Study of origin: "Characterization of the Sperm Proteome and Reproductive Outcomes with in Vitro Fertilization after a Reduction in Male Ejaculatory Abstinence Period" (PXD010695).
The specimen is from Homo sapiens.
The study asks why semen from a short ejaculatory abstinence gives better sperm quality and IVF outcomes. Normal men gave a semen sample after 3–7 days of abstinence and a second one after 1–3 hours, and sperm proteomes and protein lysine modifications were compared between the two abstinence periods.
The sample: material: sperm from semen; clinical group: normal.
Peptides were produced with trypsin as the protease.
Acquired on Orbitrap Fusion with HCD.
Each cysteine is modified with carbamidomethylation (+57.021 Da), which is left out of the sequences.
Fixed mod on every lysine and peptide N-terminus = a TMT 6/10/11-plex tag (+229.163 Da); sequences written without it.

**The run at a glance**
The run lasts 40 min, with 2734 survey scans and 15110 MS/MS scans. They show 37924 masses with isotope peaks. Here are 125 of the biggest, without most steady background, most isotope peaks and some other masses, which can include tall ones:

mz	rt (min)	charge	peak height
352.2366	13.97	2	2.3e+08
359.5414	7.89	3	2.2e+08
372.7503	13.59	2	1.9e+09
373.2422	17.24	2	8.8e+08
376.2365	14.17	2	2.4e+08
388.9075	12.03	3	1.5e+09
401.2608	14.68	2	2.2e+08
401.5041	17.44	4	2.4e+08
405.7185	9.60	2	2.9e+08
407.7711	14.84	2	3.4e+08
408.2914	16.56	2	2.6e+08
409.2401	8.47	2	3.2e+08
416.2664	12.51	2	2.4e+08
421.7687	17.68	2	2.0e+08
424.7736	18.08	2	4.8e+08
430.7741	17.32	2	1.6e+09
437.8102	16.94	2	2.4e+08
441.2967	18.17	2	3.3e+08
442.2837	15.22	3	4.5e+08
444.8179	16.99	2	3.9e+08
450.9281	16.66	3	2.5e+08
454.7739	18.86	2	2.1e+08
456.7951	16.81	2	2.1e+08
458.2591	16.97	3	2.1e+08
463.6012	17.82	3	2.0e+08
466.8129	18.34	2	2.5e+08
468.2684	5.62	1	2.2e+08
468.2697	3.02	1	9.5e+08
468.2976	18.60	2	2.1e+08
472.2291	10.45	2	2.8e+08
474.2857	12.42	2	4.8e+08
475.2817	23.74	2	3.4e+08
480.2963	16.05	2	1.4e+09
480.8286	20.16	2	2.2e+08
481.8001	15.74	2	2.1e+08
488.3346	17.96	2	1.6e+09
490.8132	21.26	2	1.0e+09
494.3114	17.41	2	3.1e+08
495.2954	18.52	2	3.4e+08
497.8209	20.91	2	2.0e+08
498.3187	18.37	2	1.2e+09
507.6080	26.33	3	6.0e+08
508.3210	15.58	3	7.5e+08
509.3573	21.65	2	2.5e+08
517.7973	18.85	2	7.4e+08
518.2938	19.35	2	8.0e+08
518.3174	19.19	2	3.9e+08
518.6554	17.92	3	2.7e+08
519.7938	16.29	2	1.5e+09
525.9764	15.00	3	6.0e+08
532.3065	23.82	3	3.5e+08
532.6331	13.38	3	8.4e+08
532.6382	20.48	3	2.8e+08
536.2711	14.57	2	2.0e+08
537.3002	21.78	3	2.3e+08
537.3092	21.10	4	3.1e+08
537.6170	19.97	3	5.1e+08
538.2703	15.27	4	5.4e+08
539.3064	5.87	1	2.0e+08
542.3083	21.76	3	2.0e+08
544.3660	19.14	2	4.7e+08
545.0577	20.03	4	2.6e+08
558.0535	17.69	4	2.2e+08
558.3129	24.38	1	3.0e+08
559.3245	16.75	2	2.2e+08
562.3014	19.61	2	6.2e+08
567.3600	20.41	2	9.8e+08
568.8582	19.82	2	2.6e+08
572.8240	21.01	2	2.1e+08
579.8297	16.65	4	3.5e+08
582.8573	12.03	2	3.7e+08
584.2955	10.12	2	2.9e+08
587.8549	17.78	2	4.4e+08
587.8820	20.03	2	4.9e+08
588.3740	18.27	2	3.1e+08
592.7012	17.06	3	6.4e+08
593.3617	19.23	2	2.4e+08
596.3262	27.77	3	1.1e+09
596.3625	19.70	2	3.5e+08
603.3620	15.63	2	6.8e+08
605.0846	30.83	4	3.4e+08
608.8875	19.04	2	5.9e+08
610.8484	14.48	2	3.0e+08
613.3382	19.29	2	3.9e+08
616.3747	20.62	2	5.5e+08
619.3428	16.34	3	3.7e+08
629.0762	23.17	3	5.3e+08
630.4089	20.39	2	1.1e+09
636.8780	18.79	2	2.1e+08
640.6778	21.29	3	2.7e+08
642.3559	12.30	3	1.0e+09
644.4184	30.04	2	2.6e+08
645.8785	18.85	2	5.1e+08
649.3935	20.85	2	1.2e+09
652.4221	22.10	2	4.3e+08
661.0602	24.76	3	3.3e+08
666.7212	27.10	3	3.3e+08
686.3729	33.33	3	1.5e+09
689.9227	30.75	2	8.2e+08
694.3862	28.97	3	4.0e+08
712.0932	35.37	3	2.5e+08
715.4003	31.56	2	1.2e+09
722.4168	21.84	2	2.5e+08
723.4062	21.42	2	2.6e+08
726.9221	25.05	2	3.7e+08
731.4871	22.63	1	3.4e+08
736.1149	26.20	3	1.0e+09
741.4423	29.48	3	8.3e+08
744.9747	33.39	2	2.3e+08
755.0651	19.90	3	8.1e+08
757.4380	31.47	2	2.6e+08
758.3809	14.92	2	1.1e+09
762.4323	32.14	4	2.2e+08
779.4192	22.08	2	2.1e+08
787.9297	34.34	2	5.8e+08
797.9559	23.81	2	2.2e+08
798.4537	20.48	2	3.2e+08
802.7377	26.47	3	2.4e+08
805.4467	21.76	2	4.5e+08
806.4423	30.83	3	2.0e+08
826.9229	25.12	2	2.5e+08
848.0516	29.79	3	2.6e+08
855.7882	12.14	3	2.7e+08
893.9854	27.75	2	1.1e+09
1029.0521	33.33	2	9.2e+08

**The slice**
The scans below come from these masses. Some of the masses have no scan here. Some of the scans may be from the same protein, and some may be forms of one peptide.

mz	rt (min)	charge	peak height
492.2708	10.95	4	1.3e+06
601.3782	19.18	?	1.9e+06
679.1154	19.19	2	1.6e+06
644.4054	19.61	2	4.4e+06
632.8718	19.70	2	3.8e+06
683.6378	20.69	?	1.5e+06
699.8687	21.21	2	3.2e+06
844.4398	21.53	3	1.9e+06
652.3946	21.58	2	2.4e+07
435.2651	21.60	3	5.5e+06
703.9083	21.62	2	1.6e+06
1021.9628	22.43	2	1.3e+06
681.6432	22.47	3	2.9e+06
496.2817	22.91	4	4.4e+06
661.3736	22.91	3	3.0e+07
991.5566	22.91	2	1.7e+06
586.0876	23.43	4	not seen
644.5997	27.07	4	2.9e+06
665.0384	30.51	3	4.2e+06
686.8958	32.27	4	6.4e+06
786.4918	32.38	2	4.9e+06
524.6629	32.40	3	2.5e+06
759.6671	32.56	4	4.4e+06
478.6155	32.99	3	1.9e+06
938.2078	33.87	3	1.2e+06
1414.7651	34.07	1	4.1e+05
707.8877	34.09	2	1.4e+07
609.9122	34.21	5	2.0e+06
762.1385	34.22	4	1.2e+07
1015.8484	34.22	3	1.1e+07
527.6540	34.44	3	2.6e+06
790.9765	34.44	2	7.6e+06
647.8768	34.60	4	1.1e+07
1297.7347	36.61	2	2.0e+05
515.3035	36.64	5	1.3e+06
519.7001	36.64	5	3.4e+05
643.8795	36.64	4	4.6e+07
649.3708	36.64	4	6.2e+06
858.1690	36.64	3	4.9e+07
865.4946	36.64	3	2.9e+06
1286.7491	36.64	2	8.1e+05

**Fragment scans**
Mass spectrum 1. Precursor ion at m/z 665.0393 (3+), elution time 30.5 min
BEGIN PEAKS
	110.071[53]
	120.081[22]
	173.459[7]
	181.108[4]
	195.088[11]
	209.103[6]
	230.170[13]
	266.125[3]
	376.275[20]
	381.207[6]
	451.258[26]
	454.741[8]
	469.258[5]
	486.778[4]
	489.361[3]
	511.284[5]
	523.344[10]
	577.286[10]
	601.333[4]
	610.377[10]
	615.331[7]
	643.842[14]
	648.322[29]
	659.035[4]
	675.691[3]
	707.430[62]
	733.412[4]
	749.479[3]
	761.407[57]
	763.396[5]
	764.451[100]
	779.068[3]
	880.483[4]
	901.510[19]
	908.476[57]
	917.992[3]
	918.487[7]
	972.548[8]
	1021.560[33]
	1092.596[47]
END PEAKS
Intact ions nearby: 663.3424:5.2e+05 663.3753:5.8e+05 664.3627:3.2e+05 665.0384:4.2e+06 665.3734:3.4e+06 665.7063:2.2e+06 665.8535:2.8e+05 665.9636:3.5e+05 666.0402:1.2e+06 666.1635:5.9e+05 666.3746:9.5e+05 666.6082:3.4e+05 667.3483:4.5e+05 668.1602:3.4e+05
Best match: SMEAIFLAHGPSFK (0.99)
From: Ectonucleotide pyrophosphatase/phosphodiesterase family member 3 (ENPP3, O14638)
Peak annotations: H immonium = 110.071, F immonium = 120.081, int. AH-CO = 181.108, int. HG = 195.088, int. AH = 209.103, whole tag = 230.170, int. AHG = 266.125, y1 = 376.275, y6^2+ = 451.258, int. FLAH = 469.258, y7^2+ = 486.778, y2 = 523.344, b3 = 577.286, y3 = 610.377, b9^2+ = 615.331, b10^2+ = 643.842, b4 = 648.322, parent-H2O^3+ = 659.035, y4 = 707.430, a5 = 733.412, b5 = 761.407, y5 = 764.451, a6 = 880.483, y6 = 901.510, b6 = 908.476, y7 = 972.548, b7 = 1021.560, b8 = 1092.596

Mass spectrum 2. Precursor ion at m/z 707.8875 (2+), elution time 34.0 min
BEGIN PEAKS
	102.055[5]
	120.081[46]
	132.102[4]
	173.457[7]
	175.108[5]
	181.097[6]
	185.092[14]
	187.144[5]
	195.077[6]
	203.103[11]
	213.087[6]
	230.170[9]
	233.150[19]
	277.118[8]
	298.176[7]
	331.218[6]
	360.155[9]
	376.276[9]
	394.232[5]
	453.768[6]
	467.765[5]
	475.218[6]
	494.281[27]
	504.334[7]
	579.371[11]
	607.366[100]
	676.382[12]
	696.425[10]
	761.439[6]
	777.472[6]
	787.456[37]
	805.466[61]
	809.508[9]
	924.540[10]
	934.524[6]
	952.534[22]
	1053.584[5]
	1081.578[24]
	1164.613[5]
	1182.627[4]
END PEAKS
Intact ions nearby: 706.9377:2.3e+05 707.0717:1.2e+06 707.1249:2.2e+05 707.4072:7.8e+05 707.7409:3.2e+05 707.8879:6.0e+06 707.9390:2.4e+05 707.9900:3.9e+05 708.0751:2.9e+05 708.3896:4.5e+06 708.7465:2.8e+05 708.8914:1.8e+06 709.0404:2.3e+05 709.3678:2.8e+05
Best match: TYLPTFETTI (0.99)
From: Ectonucleotide pyrophosphatase/phosphodiesterase family member 3 (ENPP3, O14638)
Peak annotations: E immonium = 102.055, F immonium = 120.081, y1 = 132.102, int. TT-CO = 175.108, int. TT-H2O = 185.092, int. TT = 203.103, whole tag = 230.170, y2 = 233.150, int. FE = 277.118, b1 = 331.218, int. PTFE = 475.218, b2 = 494.281, a3 = 579.371, b3 = 607.366, a5 = 777.472, b5-H2O = 787.456, b5 = 805.466, a6 = 924.540, b6-H2O = 934.524, b6 = 952.534, a7 = 1053.584, b7 = 1081.578, b8-H2O = 1164.613, b8 = 1182.627
Probable co-eluting peptide: LAGPQLVQM[Oxidation]FIGDGAK, charge 3, m/z 707.07; its peaks: y1 = 376.276, y3 = 504.334, y5 = 676.382, b5 = 696.425, b6 = 809.508

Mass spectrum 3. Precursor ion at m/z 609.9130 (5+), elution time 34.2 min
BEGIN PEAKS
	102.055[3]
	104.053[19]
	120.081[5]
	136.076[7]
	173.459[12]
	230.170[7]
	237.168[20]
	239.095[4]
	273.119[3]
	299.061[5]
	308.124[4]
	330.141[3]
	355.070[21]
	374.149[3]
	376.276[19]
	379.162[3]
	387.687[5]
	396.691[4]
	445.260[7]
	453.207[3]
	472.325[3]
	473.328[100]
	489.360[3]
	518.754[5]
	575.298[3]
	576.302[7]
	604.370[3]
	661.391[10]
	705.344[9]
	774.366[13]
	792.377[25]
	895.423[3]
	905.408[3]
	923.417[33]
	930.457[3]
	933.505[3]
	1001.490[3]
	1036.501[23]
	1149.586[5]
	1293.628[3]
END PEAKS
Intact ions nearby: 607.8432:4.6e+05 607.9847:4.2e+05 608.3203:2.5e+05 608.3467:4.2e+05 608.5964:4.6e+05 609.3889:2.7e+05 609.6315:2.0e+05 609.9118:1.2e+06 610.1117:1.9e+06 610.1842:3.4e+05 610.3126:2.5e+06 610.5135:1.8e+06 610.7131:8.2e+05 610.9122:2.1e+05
Best match: SQMESMLISGYALNCVVGSQGMPK (0.99)
From: T-complex protein 1 subunit alpha (TCP1, P17987)
Peak annotations: E immonium = 102.055, M immonium = 104.053, Y immonium = 136.076, whole tag = 230.170, y2^2+ = 237.168, int. GSQ = 273.119, int. SGY = 308.124, int. GSQG = 330.141, int. NCV = 374.149, y1 = 376.276, int. SGYA = 379.162, b2 = 445.260, y2 = 473.328, b3 = 576.302, y3 = 604.370, y4 = 661.391, b4 = 705.344, b5-H2O = 774.366, b5 = 792.377, a6 = 895.423, b6-H2O = 905.408, b6 = 923.417, y7 = 933.505, b7 = 1036.501, b8 = 1149.586, b10 = 1293.628

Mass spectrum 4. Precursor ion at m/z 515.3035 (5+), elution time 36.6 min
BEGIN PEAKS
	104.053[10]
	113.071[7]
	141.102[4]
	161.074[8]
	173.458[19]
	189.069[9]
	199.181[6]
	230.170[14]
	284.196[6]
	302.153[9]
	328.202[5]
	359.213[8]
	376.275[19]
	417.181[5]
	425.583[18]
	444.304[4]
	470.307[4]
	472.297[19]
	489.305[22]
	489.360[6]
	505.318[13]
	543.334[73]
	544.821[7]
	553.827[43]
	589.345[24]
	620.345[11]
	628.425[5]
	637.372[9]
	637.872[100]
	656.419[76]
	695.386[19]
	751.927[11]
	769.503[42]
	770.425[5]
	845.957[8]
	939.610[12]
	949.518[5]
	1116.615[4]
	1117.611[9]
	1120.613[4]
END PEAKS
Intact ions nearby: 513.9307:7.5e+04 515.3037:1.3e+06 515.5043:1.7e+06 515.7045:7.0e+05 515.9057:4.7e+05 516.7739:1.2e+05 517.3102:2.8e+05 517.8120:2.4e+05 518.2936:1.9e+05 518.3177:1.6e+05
Best match: ELAILLGMLDPAEKDEK (0.99)
From: Peroxiredoxin-6 (PRDX6, P30041)
Peak annotations: M immonium = 104.053, int. GM-CO = 161.074, int. GM = 189.069, whole tag = 230.170, int. LLG = 284.196, int. LGM = 302.153, b1 = 359.213, y1 = 376.275, int. GMLD = 417.181, y7^3+ = 425.583, a2 = 444.304, b2 = 472.297, y4^2+ = 489.305, y2 = 505.318, b3 = 543.334, y5-H2O^2+ = 544.821, y5^2+ = 553.827, y6^2+ = 589.345, y3 = 620.345, a4 = 628.425, y7^2+ = 637.872, b4 = 656.419, y8^2+ = 695.386, y9^2+ = 751.927, b5 = 769.503, int. PAEKD = 770.425, y11^2+ = 845.957, b7 = 939.610

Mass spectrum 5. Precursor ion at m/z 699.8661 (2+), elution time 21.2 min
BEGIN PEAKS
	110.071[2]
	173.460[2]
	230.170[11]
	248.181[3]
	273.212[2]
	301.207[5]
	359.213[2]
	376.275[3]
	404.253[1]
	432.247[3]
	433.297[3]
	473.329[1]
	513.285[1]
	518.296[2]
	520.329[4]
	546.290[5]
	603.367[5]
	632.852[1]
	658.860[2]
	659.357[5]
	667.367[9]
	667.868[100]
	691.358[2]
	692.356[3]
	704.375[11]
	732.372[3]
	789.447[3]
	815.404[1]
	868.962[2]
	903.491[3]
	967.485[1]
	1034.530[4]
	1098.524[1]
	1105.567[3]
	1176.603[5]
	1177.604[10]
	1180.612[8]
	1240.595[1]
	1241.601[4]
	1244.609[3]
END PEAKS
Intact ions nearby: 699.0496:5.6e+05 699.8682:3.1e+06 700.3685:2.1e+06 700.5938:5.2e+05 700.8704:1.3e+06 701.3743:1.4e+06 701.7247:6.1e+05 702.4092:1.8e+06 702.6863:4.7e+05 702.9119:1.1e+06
Best match: AMNWM[Oxidation]SGK (0.99)
From: ATP-dependent 6-phosphofructokinase, muscle type (PFKM, P08237)
Peak annotations: whole tag = 230.170, a1 = 273.212, b1 = 301.207, y1 = 376.275, a2 = 404.253, b2 = 432.247, y2 = 433.297, a3 = 518.296, y3 = 520.329, b3 = 546.290, y4-CH4SO = 603.367, y4 = 667.367, parent-CH4SO^2+ = 667.868, parent-NH3^2+ = 691.358, a4 = 704.375, b4 = 732.372, y5-CH4SO = 789.447, b5-CH4SO = 815.404, y6-CH4SO = 903.491, y6 = 967.485, y7-CH4SO = 1034.530, y7 = 1098.524

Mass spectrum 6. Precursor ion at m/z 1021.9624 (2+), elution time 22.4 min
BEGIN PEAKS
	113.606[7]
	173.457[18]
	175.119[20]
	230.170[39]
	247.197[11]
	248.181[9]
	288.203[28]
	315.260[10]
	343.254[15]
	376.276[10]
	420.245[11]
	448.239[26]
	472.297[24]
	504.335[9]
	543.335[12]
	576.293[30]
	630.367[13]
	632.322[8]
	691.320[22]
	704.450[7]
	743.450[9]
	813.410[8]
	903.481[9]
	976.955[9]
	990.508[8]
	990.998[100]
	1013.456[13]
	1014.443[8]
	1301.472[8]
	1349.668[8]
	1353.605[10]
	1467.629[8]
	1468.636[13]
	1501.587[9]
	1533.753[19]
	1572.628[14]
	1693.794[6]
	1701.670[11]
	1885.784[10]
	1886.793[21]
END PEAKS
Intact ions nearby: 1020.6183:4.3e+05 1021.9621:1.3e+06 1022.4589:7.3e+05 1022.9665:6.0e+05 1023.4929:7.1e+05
Best match: LEASLCSCSDDCLQR (0.99)
From: Ectonucleotide pyrophosphatase/phosphodiesterase family member 3 (ENPP3, O14638)
Peak annotations: y1 = 175.119, whole tag = 230.170, a1 = 315.260, b1 = 343.254, b2 = 472.297, b3 = 543.335, y4 = 576.293, b4 = 630.367, y5 = 691.320, b5 = 743.450, b6 = 903.481, b7 = 990.508, parent-NH3^2+ = 1013.456, b11 = 1467.629, b11 13C = 1468.636

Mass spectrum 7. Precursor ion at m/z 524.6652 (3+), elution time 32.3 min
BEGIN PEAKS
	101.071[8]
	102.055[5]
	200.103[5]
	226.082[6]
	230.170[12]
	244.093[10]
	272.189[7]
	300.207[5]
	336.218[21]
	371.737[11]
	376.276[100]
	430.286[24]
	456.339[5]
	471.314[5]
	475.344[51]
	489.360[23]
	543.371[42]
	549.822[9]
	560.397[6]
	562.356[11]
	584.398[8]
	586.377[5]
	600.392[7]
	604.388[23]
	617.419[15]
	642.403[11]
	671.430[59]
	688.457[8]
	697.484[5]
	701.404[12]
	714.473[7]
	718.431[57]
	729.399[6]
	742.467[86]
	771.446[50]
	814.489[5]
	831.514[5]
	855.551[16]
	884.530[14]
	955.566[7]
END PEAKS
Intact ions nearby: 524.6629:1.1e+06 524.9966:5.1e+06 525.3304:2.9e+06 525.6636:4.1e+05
Best match: LIGEELAQLK (0.99)
From: Ataxin-3 (ATXN3, P54252)
Peak annotations: Q immonium = 101.071, E immonium = 102.055, int. AQ = 200.103, whole tag = 230.170, y4-NH3^2+ = 336.218, y1 = 376.276, b2 = 456.339, y2 = 489.360, y8-H2O^2+ = 549.822, y3-NH3 = 600.392, y3 = 617.419, b4 = 642.403, y4-NH3 = 671.430, y4 = 688.457, b5 = 771.446, b6 = 884.530, b7 = 955.566

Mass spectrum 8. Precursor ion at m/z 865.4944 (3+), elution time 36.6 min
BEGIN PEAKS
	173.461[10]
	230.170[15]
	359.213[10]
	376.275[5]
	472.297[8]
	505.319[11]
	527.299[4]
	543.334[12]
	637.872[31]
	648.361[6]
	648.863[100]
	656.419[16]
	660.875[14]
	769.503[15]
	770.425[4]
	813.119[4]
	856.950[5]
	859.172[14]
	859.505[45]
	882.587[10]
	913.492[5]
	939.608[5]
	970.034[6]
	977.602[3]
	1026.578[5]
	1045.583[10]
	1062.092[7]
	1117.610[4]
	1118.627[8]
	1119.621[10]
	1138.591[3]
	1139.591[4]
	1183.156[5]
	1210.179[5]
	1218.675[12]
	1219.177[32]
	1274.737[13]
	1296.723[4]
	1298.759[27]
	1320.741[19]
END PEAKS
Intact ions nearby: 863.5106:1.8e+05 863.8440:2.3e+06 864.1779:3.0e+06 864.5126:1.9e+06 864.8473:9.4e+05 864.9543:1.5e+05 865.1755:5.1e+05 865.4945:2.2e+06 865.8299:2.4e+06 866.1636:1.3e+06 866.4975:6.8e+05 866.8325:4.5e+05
Compared with scan 4, the neutral mass is about 21.98 Da heavier. The peaks in common include that scan's b2, b3, b4, b5, b7, y1, y2 and y7^2+. Shifted by that mass, divided by the ion's charge: scan 4's y11^2+ to 856.950.
Best match: ELAILLGMLDPAEKDEK + a sodium ion in place of a proton (+21.982 Da) (site open) (0.90)
From: Peroxiredoxin-6 (PRDX6, P30041)
Peak annotations: whole tag = 230.170, b1 = 359.213, y1 = 376.275, b2 = 472.297, y2 = 505.319, b3 = 543.334, y7^2+ = 637.872, b4 = 656.419, b5 = 769.503, int. PAEKD = 770.425, y11^2+ = 856.950, b6 = 882.587, y12^2+ = 913.492, b7 = 939.608, y13^2+ = 970.034, y4 = 977.602, y14^2+ = 1026.578, b15^2+ = 1045.583, y15^2+ = 1062.092, y16^2+ = 1118.627, y7 = 1274.737, b10 = 1320.741

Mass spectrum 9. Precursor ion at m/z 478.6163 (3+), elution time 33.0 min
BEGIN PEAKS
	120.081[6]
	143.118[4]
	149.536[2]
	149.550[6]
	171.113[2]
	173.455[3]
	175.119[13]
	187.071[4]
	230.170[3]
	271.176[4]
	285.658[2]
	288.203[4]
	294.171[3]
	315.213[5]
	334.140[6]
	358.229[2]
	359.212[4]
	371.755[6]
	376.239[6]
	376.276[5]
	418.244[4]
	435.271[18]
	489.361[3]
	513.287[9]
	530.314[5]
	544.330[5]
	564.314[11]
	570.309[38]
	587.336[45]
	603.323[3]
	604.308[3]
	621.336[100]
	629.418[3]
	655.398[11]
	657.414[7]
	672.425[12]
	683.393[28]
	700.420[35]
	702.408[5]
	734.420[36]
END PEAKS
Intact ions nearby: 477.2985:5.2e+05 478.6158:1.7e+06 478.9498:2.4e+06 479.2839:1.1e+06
Best match: LTQQIGFLER (0.70)
From: Coiled-coil domain-containing protein 30 (CCDC30, Q5VVM6), if the peptide is right
Peak annotations: F immonium = 120.081, int. IG-CO = 143.118, int. IG = 171.113, y1 = 175.119, whole tag = 230.170, y4 = 564.314, y5-H2O = 603.323, y5-NH3 = 604.308, y5 = 621.336, a4 = 672.425, b4-NH3 = 683.393, b4 = 700.420, y6 = 734.420

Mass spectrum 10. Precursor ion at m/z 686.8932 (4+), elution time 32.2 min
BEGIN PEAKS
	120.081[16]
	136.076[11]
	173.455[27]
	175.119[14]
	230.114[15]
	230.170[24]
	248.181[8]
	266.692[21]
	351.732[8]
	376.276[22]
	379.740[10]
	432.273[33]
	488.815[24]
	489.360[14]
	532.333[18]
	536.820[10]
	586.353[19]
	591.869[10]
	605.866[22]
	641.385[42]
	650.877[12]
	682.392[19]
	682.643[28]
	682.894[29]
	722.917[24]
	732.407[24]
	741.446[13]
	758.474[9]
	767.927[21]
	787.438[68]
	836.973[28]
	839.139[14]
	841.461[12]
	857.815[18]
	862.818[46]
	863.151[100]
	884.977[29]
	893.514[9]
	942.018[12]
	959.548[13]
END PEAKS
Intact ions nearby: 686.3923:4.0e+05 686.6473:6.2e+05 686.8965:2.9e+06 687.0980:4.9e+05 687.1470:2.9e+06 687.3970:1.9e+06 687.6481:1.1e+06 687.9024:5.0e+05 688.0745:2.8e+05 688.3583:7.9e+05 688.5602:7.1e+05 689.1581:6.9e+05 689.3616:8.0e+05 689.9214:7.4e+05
Best match: FKEISFAYEVLSNPEKR (0.99)
From: DnaJ homolog subfamily A member 2 (DNAJA2, O60884)
Peak annotations: F immonium = 120.081, Y immonium = 136.076, y1 = 175.119, whole tag = 230.170, y2^2+ = 266.692, y4^2+ = 379.740, b3^2+ = 432.273, b4^2+ = 488.815, b5^2+ = 532.333, y7^2+ = 536.820, y8^2+ = 586.353, b6^2+ = 605.866, b7^2+ = 641.385, y9^2+ = 650.877, parent-H2O^4+ = 682.392, parent-NH3^4+ = 682.643, parent-NH3^4+ 13C = 682.894, b8^2+ = 722.917, y10^2+ = 732.407, y4-NH3 = 741.446, y4 = 758.474, y11^2+ = 767.927, b9^2+ = 787.438, b10^2+ = 836.973, y12^2+ = 841.461, y13^2+ = 884.977, b11^2+ = 893.514, y6 = 959.548

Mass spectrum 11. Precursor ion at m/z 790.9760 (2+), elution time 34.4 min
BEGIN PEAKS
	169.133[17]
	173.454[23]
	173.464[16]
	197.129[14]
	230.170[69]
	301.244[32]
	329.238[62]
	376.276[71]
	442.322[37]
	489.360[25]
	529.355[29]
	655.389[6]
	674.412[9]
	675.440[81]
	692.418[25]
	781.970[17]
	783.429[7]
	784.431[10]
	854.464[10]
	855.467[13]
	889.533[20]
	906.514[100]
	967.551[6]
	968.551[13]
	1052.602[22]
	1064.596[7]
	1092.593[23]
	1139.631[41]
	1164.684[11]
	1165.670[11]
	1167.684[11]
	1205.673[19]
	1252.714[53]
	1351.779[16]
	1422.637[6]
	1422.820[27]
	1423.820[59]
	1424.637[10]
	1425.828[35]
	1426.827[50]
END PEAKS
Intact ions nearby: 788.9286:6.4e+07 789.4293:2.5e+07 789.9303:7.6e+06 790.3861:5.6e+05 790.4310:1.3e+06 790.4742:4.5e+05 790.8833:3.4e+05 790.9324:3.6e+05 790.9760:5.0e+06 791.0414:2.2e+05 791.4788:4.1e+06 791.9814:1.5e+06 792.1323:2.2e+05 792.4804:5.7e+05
Best match: VLSYVDWIK (0.99)
From: Complement C1r subcomponent-like protein (C1RL, Q9NZP8)
Peak annotations: whole tag = 230.170, a1 = 301.244, b1 = 329.238, y1 = 376.276, b2 = 442.322, y2 = 489.360, b3 = 529.355, b4-H2O = 674.412, y3 = 675.440, b4 = 692.418, parent-H2O^2+ = 781.970, y5 = 889.533, b6 = 906.514, y6 = 1052.602, a7 = 1064.596, b7 = 1092.593, y7 = 1139.631, b8 = 1205.673, y8 = 1252.714

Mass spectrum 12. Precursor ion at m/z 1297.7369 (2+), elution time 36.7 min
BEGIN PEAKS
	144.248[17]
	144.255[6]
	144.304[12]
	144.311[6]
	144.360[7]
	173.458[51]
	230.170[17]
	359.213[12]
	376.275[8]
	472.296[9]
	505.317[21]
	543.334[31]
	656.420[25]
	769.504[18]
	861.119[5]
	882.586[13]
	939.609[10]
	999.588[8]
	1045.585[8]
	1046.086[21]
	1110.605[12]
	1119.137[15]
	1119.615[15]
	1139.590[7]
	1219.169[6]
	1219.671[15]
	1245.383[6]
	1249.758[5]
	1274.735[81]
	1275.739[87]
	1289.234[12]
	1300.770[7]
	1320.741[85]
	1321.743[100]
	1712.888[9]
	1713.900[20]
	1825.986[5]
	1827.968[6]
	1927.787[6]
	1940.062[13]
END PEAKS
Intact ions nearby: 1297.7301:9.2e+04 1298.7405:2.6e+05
The same neutral mass as scan 8, in a different charge state and at about the same time. The peaks in common include that scan's b5, b6, b7, b10, b15^2+, y1, y2 and y7.
Best match: ELAILLGMLDPAEKDEK with a sodium ion in place of a proton (+21.982 Da) (unlocalised) (0.90)
From: Peroxiredoxin-6 (PRDX6, P30041)
Peak annotations: whole tag = 230.170, b1 = 359.213, y1 = 376.275, b2 = 472.296, y2 = 505.317, b3 = 543.334, b4 = 656.420, b5 = 769.504, b6 = 882.586, b7 = 939.609, b15^2+ = 1045.585, y7 = 1274.735, y7 13C = 1275.739, parent-NH3^2+ = 1289.234, b10 = 1320.741, b10 13C = 1321.743, y11 = 1712.888, y12 = 1825.986

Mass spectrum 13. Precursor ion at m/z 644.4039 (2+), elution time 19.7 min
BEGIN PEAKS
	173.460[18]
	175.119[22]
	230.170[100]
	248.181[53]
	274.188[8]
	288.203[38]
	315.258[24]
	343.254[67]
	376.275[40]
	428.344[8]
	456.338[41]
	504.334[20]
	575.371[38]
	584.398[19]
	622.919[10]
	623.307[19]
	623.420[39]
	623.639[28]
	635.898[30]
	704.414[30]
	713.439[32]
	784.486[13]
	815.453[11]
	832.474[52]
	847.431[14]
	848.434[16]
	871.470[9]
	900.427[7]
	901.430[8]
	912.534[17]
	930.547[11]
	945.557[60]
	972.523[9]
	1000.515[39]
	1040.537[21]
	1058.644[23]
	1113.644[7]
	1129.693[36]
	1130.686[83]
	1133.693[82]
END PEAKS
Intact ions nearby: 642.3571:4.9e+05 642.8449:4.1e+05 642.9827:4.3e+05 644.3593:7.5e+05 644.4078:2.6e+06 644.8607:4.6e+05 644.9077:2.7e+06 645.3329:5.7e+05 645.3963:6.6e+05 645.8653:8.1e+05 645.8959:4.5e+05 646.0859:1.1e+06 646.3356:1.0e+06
Best match: LIQEAQK (0.90) or LLQEAQK (0.10)
From: Phosphoethanolamine/phosphocholine phosphatase (PHOSPHO1, Q8TCT1) (or a close relative)
Peak annotations (best match): whole tag = 230.170, a1 = 315.258, b1 = 343.254, y1 = 376.275, a2 = 428.344, b2 = 456.338, y2 = 504.334, y3 = 575.371, b3 = 584.398, parent-NH3^2+ = 635.898, y4 = 704.414, b4 = 713.439, y5-NH3 = 815.453, y5 = 832.474, b6 = 912.534, y6 = 945.557

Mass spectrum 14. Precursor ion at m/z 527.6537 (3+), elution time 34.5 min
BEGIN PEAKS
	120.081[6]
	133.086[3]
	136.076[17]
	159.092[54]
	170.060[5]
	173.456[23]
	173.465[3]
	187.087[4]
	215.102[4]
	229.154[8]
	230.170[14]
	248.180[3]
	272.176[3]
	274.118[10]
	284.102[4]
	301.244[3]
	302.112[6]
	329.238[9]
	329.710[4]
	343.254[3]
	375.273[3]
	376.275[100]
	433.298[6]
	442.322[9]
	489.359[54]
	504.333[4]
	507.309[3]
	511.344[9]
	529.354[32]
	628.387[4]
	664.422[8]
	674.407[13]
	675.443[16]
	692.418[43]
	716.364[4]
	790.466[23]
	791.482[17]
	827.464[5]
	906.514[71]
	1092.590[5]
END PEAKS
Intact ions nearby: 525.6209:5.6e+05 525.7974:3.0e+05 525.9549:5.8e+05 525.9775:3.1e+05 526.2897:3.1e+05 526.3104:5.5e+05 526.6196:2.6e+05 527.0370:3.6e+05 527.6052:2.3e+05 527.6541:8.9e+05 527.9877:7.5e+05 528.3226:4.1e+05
Same neutral mass as scan 11, in a different charge state and at about the same time. The peaks in common include that scan's b2, b3, b4, b6, b7, y1, y2 and y3.
Best match: VLSYVDWIK (0.99)
From: Complement C1r subcomponent-like protein (C1RL, Q9NZP8)
Peak annotations: Y immonium = 136.076, W immonium = 159.092, int. VD = 215.102, whole tag = 230.170, int. DW-CO = 274.118, a1 = 301.244, int. DW = 302.112, b1 = 329.238, y3-NH3^2+ = 329.710, y1 = 376.275, b2 = 442.322, y2 = 489.359, b3-H2O = 511.344, b3 = 529.354, a4 = 664.422, b4-H2O = 674.407, y3 = 675.443, b4 = 692.418, y4 = 790.466, b5 = 791.482, b6 = 906.514, b7 = 1092.590

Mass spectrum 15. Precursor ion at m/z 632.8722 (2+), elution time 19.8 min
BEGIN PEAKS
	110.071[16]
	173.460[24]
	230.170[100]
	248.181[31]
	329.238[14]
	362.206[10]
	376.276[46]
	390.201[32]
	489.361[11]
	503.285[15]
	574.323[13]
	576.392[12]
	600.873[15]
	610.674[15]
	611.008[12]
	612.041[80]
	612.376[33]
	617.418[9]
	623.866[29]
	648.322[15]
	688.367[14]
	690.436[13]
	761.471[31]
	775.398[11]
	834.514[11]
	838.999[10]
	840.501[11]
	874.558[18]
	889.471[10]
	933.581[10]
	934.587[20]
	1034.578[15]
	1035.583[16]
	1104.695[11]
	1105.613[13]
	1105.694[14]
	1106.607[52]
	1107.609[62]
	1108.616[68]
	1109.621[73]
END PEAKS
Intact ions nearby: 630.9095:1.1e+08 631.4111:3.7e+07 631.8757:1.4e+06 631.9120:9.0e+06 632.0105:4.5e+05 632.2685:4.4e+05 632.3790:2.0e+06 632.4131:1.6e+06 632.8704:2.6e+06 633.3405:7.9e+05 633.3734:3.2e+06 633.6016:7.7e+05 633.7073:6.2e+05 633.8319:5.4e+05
Best match: SMAELQK (0.90)
From: Cilia- and flagella-associated protein 251 (CFAP251, Q8TBY9)
Peak annotations: whole tag = 230.170, y1 = 376.276, y3 = 617.418, parent-H2O^2+ = 623.866, b4 = 648.322, b6 = 889.471

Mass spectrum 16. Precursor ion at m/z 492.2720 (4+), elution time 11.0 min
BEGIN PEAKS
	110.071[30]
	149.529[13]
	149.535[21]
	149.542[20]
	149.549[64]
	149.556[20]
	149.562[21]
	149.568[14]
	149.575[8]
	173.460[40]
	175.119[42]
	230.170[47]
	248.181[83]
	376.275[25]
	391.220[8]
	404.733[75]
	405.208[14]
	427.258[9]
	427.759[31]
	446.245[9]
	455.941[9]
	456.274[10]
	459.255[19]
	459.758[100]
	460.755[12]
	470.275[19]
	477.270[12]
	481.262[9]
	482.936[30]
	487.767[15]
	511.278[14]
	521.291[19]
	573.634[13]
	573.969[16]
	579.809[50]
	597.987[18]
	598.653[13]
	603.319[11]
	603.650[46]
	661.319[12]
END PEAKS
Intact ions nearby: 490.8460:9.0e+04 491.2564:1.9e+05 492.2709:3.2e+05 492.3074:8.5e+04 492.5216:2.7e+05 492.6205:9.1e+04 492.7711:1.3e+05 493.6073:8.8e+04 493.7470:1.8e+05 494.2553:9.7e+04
Best match: no reliable match

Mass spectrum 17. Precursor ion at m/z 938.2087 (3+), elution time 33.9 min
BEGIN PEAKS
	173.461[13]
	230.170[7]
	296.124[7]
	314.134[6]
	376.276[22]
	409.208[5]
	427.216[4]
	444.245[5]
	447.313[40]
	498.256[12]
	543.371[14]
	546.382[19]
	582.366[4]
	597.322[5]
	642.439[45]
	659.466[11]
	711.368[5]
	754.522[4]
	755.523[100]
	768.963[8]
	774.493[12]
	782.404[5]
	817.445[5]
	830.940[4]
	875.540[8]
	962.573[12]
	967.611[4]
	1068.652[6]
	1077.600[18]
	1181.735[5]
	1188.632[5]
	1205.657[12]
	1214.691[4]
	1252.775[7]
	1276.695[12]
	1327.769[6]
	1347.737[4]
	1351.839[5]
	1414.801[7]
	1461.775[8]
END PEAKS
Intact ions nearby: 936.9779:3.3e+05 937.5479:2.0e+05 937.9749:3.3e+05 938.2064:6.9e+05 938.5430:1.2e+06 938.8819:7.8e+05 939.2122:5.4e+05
Best match: SLLVIPN[Deamidated]TLAVNAAQDSTDLVAK (0.95)
From: T-complex protein 1 subunit alpha (TCP1, P17987)
Peak annotations: whole tag = 230.170, int. PN[Deamidated]T-H2O = 296.124, int. PN[Deamidated]T = 314.134, y1 = 376.276, int. IPN[Deamidated]T = 427.216, y2 = 447.313, int. PN[Deamidated]TLA = 498.256, b3 = 543.371, y3 = 546.382, int. PN[Deamidated]TLAV = 597.322, b4 = 642.439, y4 = 659.466, b5 = 755.523, y5 = 774.493, y6 = 875.540, y7 = 962.573, b7 = 967.611, b8 = 1068.652, y8 = 1077.600, b9 = 1181.735, y9-NH3 = 1188.632, y9 = 1205.657, b10 = 1252.775, y10 = 1276.695, y11 = 1347.737, b11 = 1351.839, y12 = 1461.775

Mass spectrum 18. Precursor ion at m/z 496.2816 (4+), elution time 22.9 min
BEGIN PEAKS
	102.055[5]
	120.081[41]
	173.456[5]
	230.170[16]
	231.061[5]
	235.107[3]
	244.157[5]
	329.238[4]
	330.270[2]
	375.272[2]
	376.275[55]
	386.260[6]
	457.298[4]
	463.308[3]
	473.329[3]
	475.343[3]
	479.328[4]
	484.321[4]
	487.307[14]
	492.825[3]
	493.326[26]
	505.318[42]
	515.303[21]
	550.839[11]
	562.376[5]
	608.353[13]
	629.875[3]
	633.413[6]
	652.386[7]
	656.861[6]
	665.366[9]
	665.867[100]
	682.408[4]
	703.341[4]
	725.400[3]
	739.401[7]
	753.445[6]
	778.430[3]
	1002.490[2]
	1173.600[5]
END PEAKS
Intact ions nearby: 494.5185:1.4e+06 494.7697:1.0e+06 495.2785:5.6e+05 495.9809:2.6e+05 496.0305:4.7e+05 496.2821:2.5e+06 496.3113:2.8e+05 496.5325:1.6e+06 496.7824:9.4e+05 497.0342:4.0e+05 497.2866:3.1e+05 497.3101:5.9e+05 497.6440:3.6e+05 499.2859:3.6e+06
Best match: VGELKDDDFEK (0.99)
From: Dual specificity mitogen-activated protein kinase kinase 1 (MAP2K1, Q02750)
Peak annotations: E immonium = 102.055, F immonium = 120.081, whole tag = 230.170, int. DD = 231.061, y2-H2O^2+ = 244.157, b1 = 329.238, y1 = 376.275, b2 = 386.260, b5-H2O^2+ = 484.321, a3 = 487.307, b5^2+ = 493.326, y2 = 505.318, b3 = 515.303, b6^2+ = 550.839, b7^2+ = 608.353, y3 = 652.386, b8-H2O^2+ = 656.861, b8^2+ = 665.867, int. KDDD = 703.341, y8-H2O^2+ = 725.400, b9^2+ = 739.401

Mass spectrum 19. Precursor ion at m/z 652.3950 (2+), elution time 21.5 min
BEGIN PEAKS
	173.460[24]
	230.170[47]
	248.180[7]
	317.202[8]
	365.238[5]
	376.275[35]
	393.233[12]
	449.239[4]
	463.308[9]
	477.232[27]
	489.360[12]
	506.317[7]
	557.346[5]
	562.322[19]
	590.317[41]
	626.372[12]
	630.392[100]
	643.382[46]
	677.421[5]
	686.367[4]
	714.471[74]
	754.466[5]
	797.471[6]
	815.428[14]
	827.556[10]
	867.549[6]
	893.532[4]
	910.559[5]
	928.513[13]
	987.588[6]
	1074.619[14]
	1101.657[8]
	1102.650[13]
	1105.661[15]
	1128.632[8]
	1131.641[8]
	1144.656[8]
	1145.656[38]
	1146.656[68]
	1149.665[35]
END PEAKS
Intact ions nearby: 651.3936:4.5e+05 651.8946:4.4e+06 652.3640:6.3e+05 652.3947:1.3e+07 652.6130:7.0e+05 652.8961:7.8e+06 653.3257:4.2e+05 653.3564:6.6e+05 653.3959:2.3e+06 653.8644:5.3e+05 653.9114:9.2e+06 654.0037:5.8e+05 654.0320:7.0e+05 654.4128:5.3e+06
Best match: SCLPQIK (0.98)
From: Copine-3 (CPNE3, O75131)
Peak annotations: whole tag = 230.170, b1 = 317.202, y1 = 376.275, a2 = 449.239, b2 = 477.232, y2 = 489.360, a3 = 562.322, b3 = 590.317, parent-H2O^2+ = 643.382, y4 = 714.471, b5 = 815.428, y5 = 827.556, b6 = 928.513, y6 = 987.588

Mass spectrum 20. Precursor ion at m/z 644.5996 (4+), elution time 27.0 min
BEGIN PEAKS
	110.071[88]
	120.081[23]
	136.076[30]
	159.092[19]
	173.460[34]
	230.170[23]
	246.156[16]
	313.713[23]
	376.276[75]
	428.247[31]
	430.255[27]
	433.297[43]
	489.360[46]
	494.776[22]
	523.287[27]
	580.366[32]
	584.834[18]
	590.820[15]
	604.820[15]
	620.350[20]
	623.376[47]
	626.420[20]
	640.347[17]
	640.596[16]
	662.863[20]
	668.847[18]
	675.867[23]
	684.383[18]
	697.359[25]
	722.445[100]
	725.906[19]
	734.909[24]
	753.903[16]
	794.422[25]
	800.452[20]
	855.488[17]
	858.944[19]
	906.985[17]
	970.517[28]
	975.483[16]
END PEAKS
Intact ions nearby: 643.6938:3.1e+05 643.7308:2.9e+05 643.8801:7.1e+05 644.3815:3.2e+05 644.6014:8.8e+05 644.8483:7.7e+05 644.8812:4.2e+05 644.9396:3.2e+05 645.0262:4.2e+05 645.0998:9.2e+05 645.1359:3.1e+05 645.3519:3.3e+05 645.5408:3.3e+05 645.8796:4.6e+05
Best match: VFFVHEGYQGLVDGGDHIK (0.99)
From: ATP-dependent 6-phosphofructokinase, muscle type (PFKM, P08237)
Peak annotations: H immonium = 110.071, F immonium = 120.081, Y immonium = 136.076, whole tag = 230.170, y3^2+ = 313.713, y1 = 376.276, y6^2+ = 428.247, b5^2+ = 430.255, y2 = 489.360, b6^2+ = 494.776, b7^2+ = 523.287, b8^2+ = 604.820, y10^2+ = 620.350, b3 = 623.376, y3 = 626.420, parent-NH3^4+ = 640.347, parent-NH3^4+ 13C = 640.596, b9^2+ = 668.847, y11-NH3^2+ = 675.867, y11^2+ = 684.383, b10^2+ = 697.359, b4 = 722.445, b11^2+ = 753.903, y13^2+ = 794.422, y6 = 855.488, y14^2+ = 858.944, y7 = 970.517, b16^2+ = 975.483

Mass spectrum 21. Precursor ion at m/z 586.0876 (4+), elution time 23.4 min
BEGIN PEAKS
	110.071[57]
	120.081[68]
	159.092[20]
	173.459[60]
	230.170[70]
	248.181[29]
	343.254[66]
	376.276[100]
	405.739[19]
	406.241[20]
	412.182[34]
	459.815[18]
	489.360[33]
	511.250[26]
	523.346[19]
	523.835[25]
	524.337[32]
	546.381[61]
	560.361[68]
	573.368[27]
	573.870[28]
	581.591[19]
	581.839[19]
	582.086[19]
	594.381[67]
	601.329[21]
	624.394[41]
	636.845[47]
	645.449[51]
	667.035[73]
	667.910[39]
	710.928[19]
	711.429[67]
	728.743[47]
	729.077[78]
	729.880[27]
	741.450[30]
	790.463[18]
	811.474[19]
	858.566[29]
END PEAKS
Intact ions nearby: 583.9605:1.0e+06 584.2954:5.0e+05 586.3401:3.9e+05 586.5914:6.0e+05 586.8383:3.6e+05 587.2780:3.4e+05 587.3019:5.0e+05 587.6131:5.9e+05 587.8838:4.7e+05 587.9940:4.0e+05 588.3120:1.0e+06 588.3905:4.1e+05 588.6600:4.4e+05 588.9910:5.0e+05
Best match: unknown

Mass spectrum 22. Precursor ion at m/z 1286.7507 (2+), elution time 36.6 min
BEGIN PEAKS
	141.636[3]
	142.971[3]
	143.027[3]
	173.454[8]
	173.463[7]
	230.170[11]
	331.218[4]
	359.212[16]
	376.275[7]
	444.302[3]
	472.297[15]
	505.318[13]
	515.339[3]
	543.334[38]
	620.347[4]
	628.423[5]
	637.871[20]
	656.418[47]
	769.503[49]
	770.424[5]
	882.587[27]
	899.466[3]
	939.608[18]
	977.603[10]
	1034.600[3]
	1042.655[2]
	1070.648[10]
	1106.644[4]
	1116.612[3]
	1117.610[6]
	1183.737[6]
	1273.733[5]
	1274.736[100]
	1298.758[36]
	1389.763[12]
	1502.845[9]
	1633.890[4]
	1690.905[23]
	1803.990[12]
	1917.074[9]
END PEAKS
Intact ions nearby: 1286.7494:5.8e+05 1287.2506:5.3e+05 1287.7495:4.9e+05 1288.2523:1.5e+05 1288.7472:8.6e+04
Same neutral mass as scan 4, at another charge and at about the same time. The peaks in common include that scan's b2, b3, b4, b5, b7, y1, y2 and y3.
Best match: ELAILLGMLDPAEKDEK (0.99)
From: Peroxiredoxin-6 (PRDX6, P30041)
Peak annotations: whole tag = 230.170, a1 = 331.218, b1 = 359.212, y1 = 376.275, a2 = 444.302, b2 = 472.297, y2 = 505.318, a3 = 515.339, b3 = 543.334, y3 = 620.347, a4 = 628.423, b4 = 656.418, b5 = 769.503, int. PAEKD = 770.424, b6 = 882.587, int. PAEKDE = 899.466, b7 = 939.608, y4 = 977.603, b15^2+ = 1034.600, a8 = 1042.655, b8 = 1070.648, y5 = 1106.644, b9 = 1183.737, y7 = 1274.736, b10 = 1298.758, y8 = 1389.763, y9 = 1502.845, y10 = 1633.890, y11 = 1690.905, y12 = 1803.990, y13 = 1917.074

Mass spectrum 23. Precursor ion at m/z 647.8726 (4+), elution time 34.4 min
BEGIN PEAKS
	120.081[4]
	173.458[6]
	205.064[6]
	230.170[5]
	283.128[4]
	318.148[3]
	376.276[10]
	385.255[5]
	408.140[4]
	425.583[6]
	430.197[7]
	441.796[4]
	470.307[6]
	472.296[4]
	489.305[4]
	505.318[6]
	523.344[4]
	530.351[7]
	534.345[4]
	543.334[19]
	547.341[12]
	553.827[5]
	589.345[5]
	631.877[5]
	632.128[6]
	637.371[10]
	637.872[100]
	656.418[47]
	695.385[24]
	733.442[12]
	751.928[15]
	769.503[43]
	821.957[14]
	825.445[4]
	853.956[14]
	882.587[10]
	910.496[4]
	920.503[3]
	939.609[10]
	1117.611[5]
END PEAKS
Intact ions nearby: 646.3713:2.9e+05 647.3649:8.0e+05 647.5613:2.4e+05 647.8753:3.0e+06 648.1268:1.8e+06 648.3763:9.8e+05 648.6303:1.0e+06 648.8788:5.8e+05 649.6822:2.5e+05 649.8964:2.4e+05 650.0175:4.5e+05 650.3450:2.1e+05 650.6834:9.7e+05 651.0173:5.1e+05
Relative to scan 22, this peptide measures about 15.97 Da heavier. The peaks in common include scan 22's b2, b3, b4, b5, b6, b7, y1 and y2.
Best match: ELAILLGM[Oxidation]LDPAEKDEK (0.90)
From: Peroxiredoxin-6 (PRDX6, P30041)
Peak annotations: int. GM[Oxidation] = 205.064, whole tag = 230.170, int. LGM[Oxidation] = 318.148, y1 = 376.276, y7^3+ = 425.583, b2 = 472.296, y4^2+ = 489.305, y2 = 505.318, b3 = 543.334, y5^2+ = 553.827, y6^2+ = 589.345, parent-CH4SO^4+ = 631.877, parent-CH4SO^4+ 13C = 632.128, y7^2+ = 637.872, b4 = 656.418, y8^2+ = 695.385, y9^2+ = 751.928, b5 = 769.503, y11-CH4SO^2+ = 821.957, y10^2+ = 825.445, y11^2+ = 853.956, b6 = 882.587, y12^2+ = 910.496, b7 = 939.609

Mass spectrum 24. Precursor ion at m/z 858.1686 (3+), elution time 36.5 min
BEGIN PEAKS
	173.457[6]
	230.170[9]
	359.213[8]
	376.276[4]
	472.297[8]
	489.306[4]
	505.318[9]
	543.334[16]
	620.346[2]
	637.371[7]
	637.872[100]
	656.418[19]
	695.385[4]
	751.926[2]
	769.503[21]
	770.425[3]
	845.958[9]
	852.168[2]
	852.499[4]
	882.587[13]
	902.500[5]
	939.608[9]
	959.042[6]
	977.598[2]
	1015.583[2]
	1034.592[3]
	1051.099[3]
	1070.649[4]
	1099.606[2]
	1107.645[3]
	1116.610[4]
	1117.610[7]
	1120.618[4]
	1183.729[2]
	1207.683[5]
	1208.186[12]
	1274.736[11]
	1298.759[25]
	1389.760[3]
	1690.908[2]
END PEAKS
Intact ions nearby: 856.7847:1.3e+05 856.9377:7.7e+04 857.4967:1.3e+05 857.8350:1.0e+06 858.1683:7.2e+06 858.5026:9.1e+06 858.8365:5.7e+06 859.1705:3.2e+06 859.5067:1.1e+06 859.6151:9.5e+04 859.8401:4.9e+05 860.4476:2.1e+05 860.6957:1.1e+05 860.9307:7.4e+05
Same neutral mass as scan 4, in a different charge state and at about the same time. Recurring here: scan 4's y1, y2, y3, y4^2+, y7^2+, y8^2+, y9^2+ and y11^2+.
Best match: ELAILLGMLDPAEKDEK (0.99)
From: Peroxiredoxin-6 (PRDX6, P30041)
Peak annotations: whole tag = 230.170, b1 = 359.213, y1 = 376.276, b2 = 472.297, y4^2+ = 489.306, y2 = 505.318, b3 = 543.334, y3 = 620.346, y7^2+ = 637.872, b4 = 656.418, y8^2+ = 695.385, y9^2+ = 751.926, b5 = 769.503, int. PAEKD = 770.425, y11^2+ = 845.958, parent-H2O^3+ = 852.168, parent-NH3^3+ = 852.499, b6 = 882.587, y12^2+ = 902.500, b7 = 939.608, y13^2+ = 959.042, y4 = 977.598, y14^2+ = 1015.583, b15^2+ = 1034.592, y15^2+ = 1051.099, b8 = 1070.649, y16^2+ = 1107.645, b9 = 1183.729, y7 = 1274.736, b10 = 1298.759, y8 = 1389.760, y11 = 1690.908

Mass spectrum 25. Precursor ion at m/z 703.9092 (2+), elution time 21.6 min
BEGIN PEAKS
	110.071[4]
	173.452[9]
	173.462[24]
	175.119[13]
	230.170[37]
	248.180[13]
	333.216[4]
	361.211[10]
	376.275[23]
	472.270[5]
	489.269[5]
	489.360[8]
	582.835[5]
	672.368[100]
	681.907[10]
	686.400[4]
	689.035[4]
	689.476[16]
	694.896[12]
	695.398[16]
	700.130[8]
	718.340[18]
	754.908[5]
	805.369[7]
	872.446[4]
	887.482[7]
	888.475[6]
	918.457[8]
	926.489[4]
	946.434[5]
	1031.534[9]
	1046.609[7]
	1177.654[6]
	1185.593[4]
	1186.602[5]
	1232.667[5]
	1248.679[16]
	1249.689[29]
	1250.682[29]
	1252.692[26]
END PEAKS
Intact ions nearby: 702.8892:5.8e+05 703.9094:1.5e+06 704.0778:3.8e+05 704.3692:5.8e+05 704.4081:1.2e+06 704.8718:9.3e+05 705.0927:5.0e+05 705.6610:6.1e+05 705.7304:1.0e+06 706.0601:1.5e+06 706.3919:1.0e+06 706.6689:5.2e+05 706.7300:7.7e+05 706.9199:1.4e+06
Best match: MQNDSILK (0.99)
From: Torsin-1A-interacting protein 1 (TOR1AIP1, Q5JTV8)
Peak annotations: whole tag = 230.170, a1 = 333.216, b1 = 361.211, y1 = 376.275, b2 = 489.269, y2 = 489.360, y4 = 689.476, parent-H2O^2+ = 694.896, parent-NH3^2+ = 695.398, b4 = 718.340, b5 = 805.369, b6 = 918.457, b7 = 1031.534, y7 = 1046.609

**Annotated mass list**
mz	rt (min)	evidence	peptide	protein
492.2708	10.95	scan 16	no label	-
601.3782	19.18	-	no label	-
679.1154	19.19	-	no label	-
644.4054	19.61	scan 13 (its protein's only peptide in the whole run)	LIQEAQK	PHOSPHO1 (or a close relative) (rests on one peptide)
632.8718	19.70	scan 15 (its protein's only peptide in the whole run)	SMAELQK	CFAP251 (rests on one peptide)
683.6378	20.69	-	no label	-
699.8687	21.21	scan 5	AMNWM[Oxidation]SGK	PFKM
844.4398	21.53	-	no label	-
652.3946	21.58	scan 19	SCLPQIK	CPNE3
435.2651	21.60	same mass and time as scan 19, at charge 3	SCLPQIK	CPNE3
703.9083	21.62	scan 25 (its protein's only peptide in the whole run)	MQNDSILK	TOR1AIP1 (rests on one peptide)
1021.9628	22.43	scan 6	LEASLCSCSDDCLQR	ENPP3
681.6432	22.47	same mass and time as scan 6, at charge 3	LEASLCSCSDDCLQR	ENPP3
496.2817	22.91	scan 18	VGELKDDDFEK	MAP2K1
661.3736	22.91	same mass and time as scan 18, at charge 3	VGELKDDDFEK	MAP2K1
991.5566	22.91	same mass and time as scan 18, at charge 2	VGELKDDDFEK	MAP2K1
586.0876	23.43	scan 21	no label	-
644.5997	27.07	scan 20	VFFVHEGYQGLVDGGDHIK	PFKM
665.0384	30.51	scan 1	SMEAIFLAHGPSFK	ENPP3
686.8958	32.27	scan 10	FKEISFAYEVLSNPEKR	DNAJA2
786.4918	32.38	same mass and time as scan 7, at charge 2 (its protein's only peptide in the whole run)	LIGEELAQLK	ATXN3 (rests on one peptide)
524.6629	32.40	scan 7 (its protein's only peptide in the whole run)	LIGEELAQLK	ATXN3 (rests on one peptide)
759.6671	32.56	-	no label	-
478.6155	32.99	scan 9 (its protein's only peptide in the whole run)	LTQQIGFLER (uncertain)	CCDC30, if the peptide is right (rests on one peptide)
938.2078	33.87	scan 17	SLLVIPN[Deamidated]TLAVNAAQDSTDLVAK	TCP1
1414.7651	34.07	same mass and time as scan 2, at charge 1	TYLPTFETTI	ENPP3
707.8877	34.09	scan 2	TYLPTFETTI	ENPP3
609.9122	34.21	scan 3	SQMESMLISGYALNCVVGSQGMPK	TCP1
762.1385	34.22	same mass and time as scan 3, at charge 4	SQMESMLISGYALNCVVGSQGMPK	TCP1
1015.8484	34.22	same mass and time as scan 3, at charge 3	SQMESMLISGYALNCVVGSQGMPK	TCP1
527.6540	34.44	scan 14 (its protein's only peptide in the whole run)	VLSYVDWIK	C1RL (rests on one peptide)
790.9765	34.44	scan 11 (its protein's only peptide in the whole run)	VLSYVDWIK	C1RL (rests on one peptide)
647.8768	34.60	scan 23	ELAILLGM[Oxidation]LDPAEKDEK	PRDX6
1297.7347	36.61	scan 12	ELAILLGMLDPAEKDEK with a sodium ion in place of a proton (+21.982 Da); the site is not settled	PRDX6
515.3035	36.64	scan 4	ELAILLGMLDPAEKDEK	PRDX6
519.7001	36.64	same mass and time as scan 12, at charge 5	ELAILLGMLDPAEKDEK with a sodium ion in place of a proton (+21.982 Da); the site is not settled	PRDX6
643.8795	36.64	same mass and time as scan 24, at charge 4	ELAILLGMLDPAEKDEK	PRDX6
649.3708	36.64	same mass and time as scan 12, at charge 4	ELAILLGMLDPAEKDEK and a sodium ion in place of a proton (+21.982 Da), position not fixed by the fragments	PRDX6
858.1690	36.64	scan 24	ELAILLGMLDPAEKDEK	PRDX6
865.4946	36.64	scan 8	ELAILLGMLDPAEKDEK with a sodium ion in place of a proton (+21.982 Da) (unlocalised)	PRDX6
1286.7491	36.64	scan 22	ELAILLGMLDPAEKDEK	PRDX6

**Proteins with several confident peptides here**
- Scans 1, 2 and 6: 3 peptides of Ectonucleotide pyrophosphatase/phosphodiesterase family member 3 (ENPP3, O14638). These scans cover residues 108-122, 491-504 and 866-875 of its 875 residues.
- Scans 3 and 17: 2 peptides of T-complex protein 1 subunit alpha (TCP1, P17987). These scans cover residues 204-227 and 444-466 of its 556 residues.
- Scans 5 and 20: 2 peptides of ATP-dependent 6-phosphofructokinase, muscle type (PFKM, P08237). These scans cover residues 48-66 and 683-690 of its 780 residues.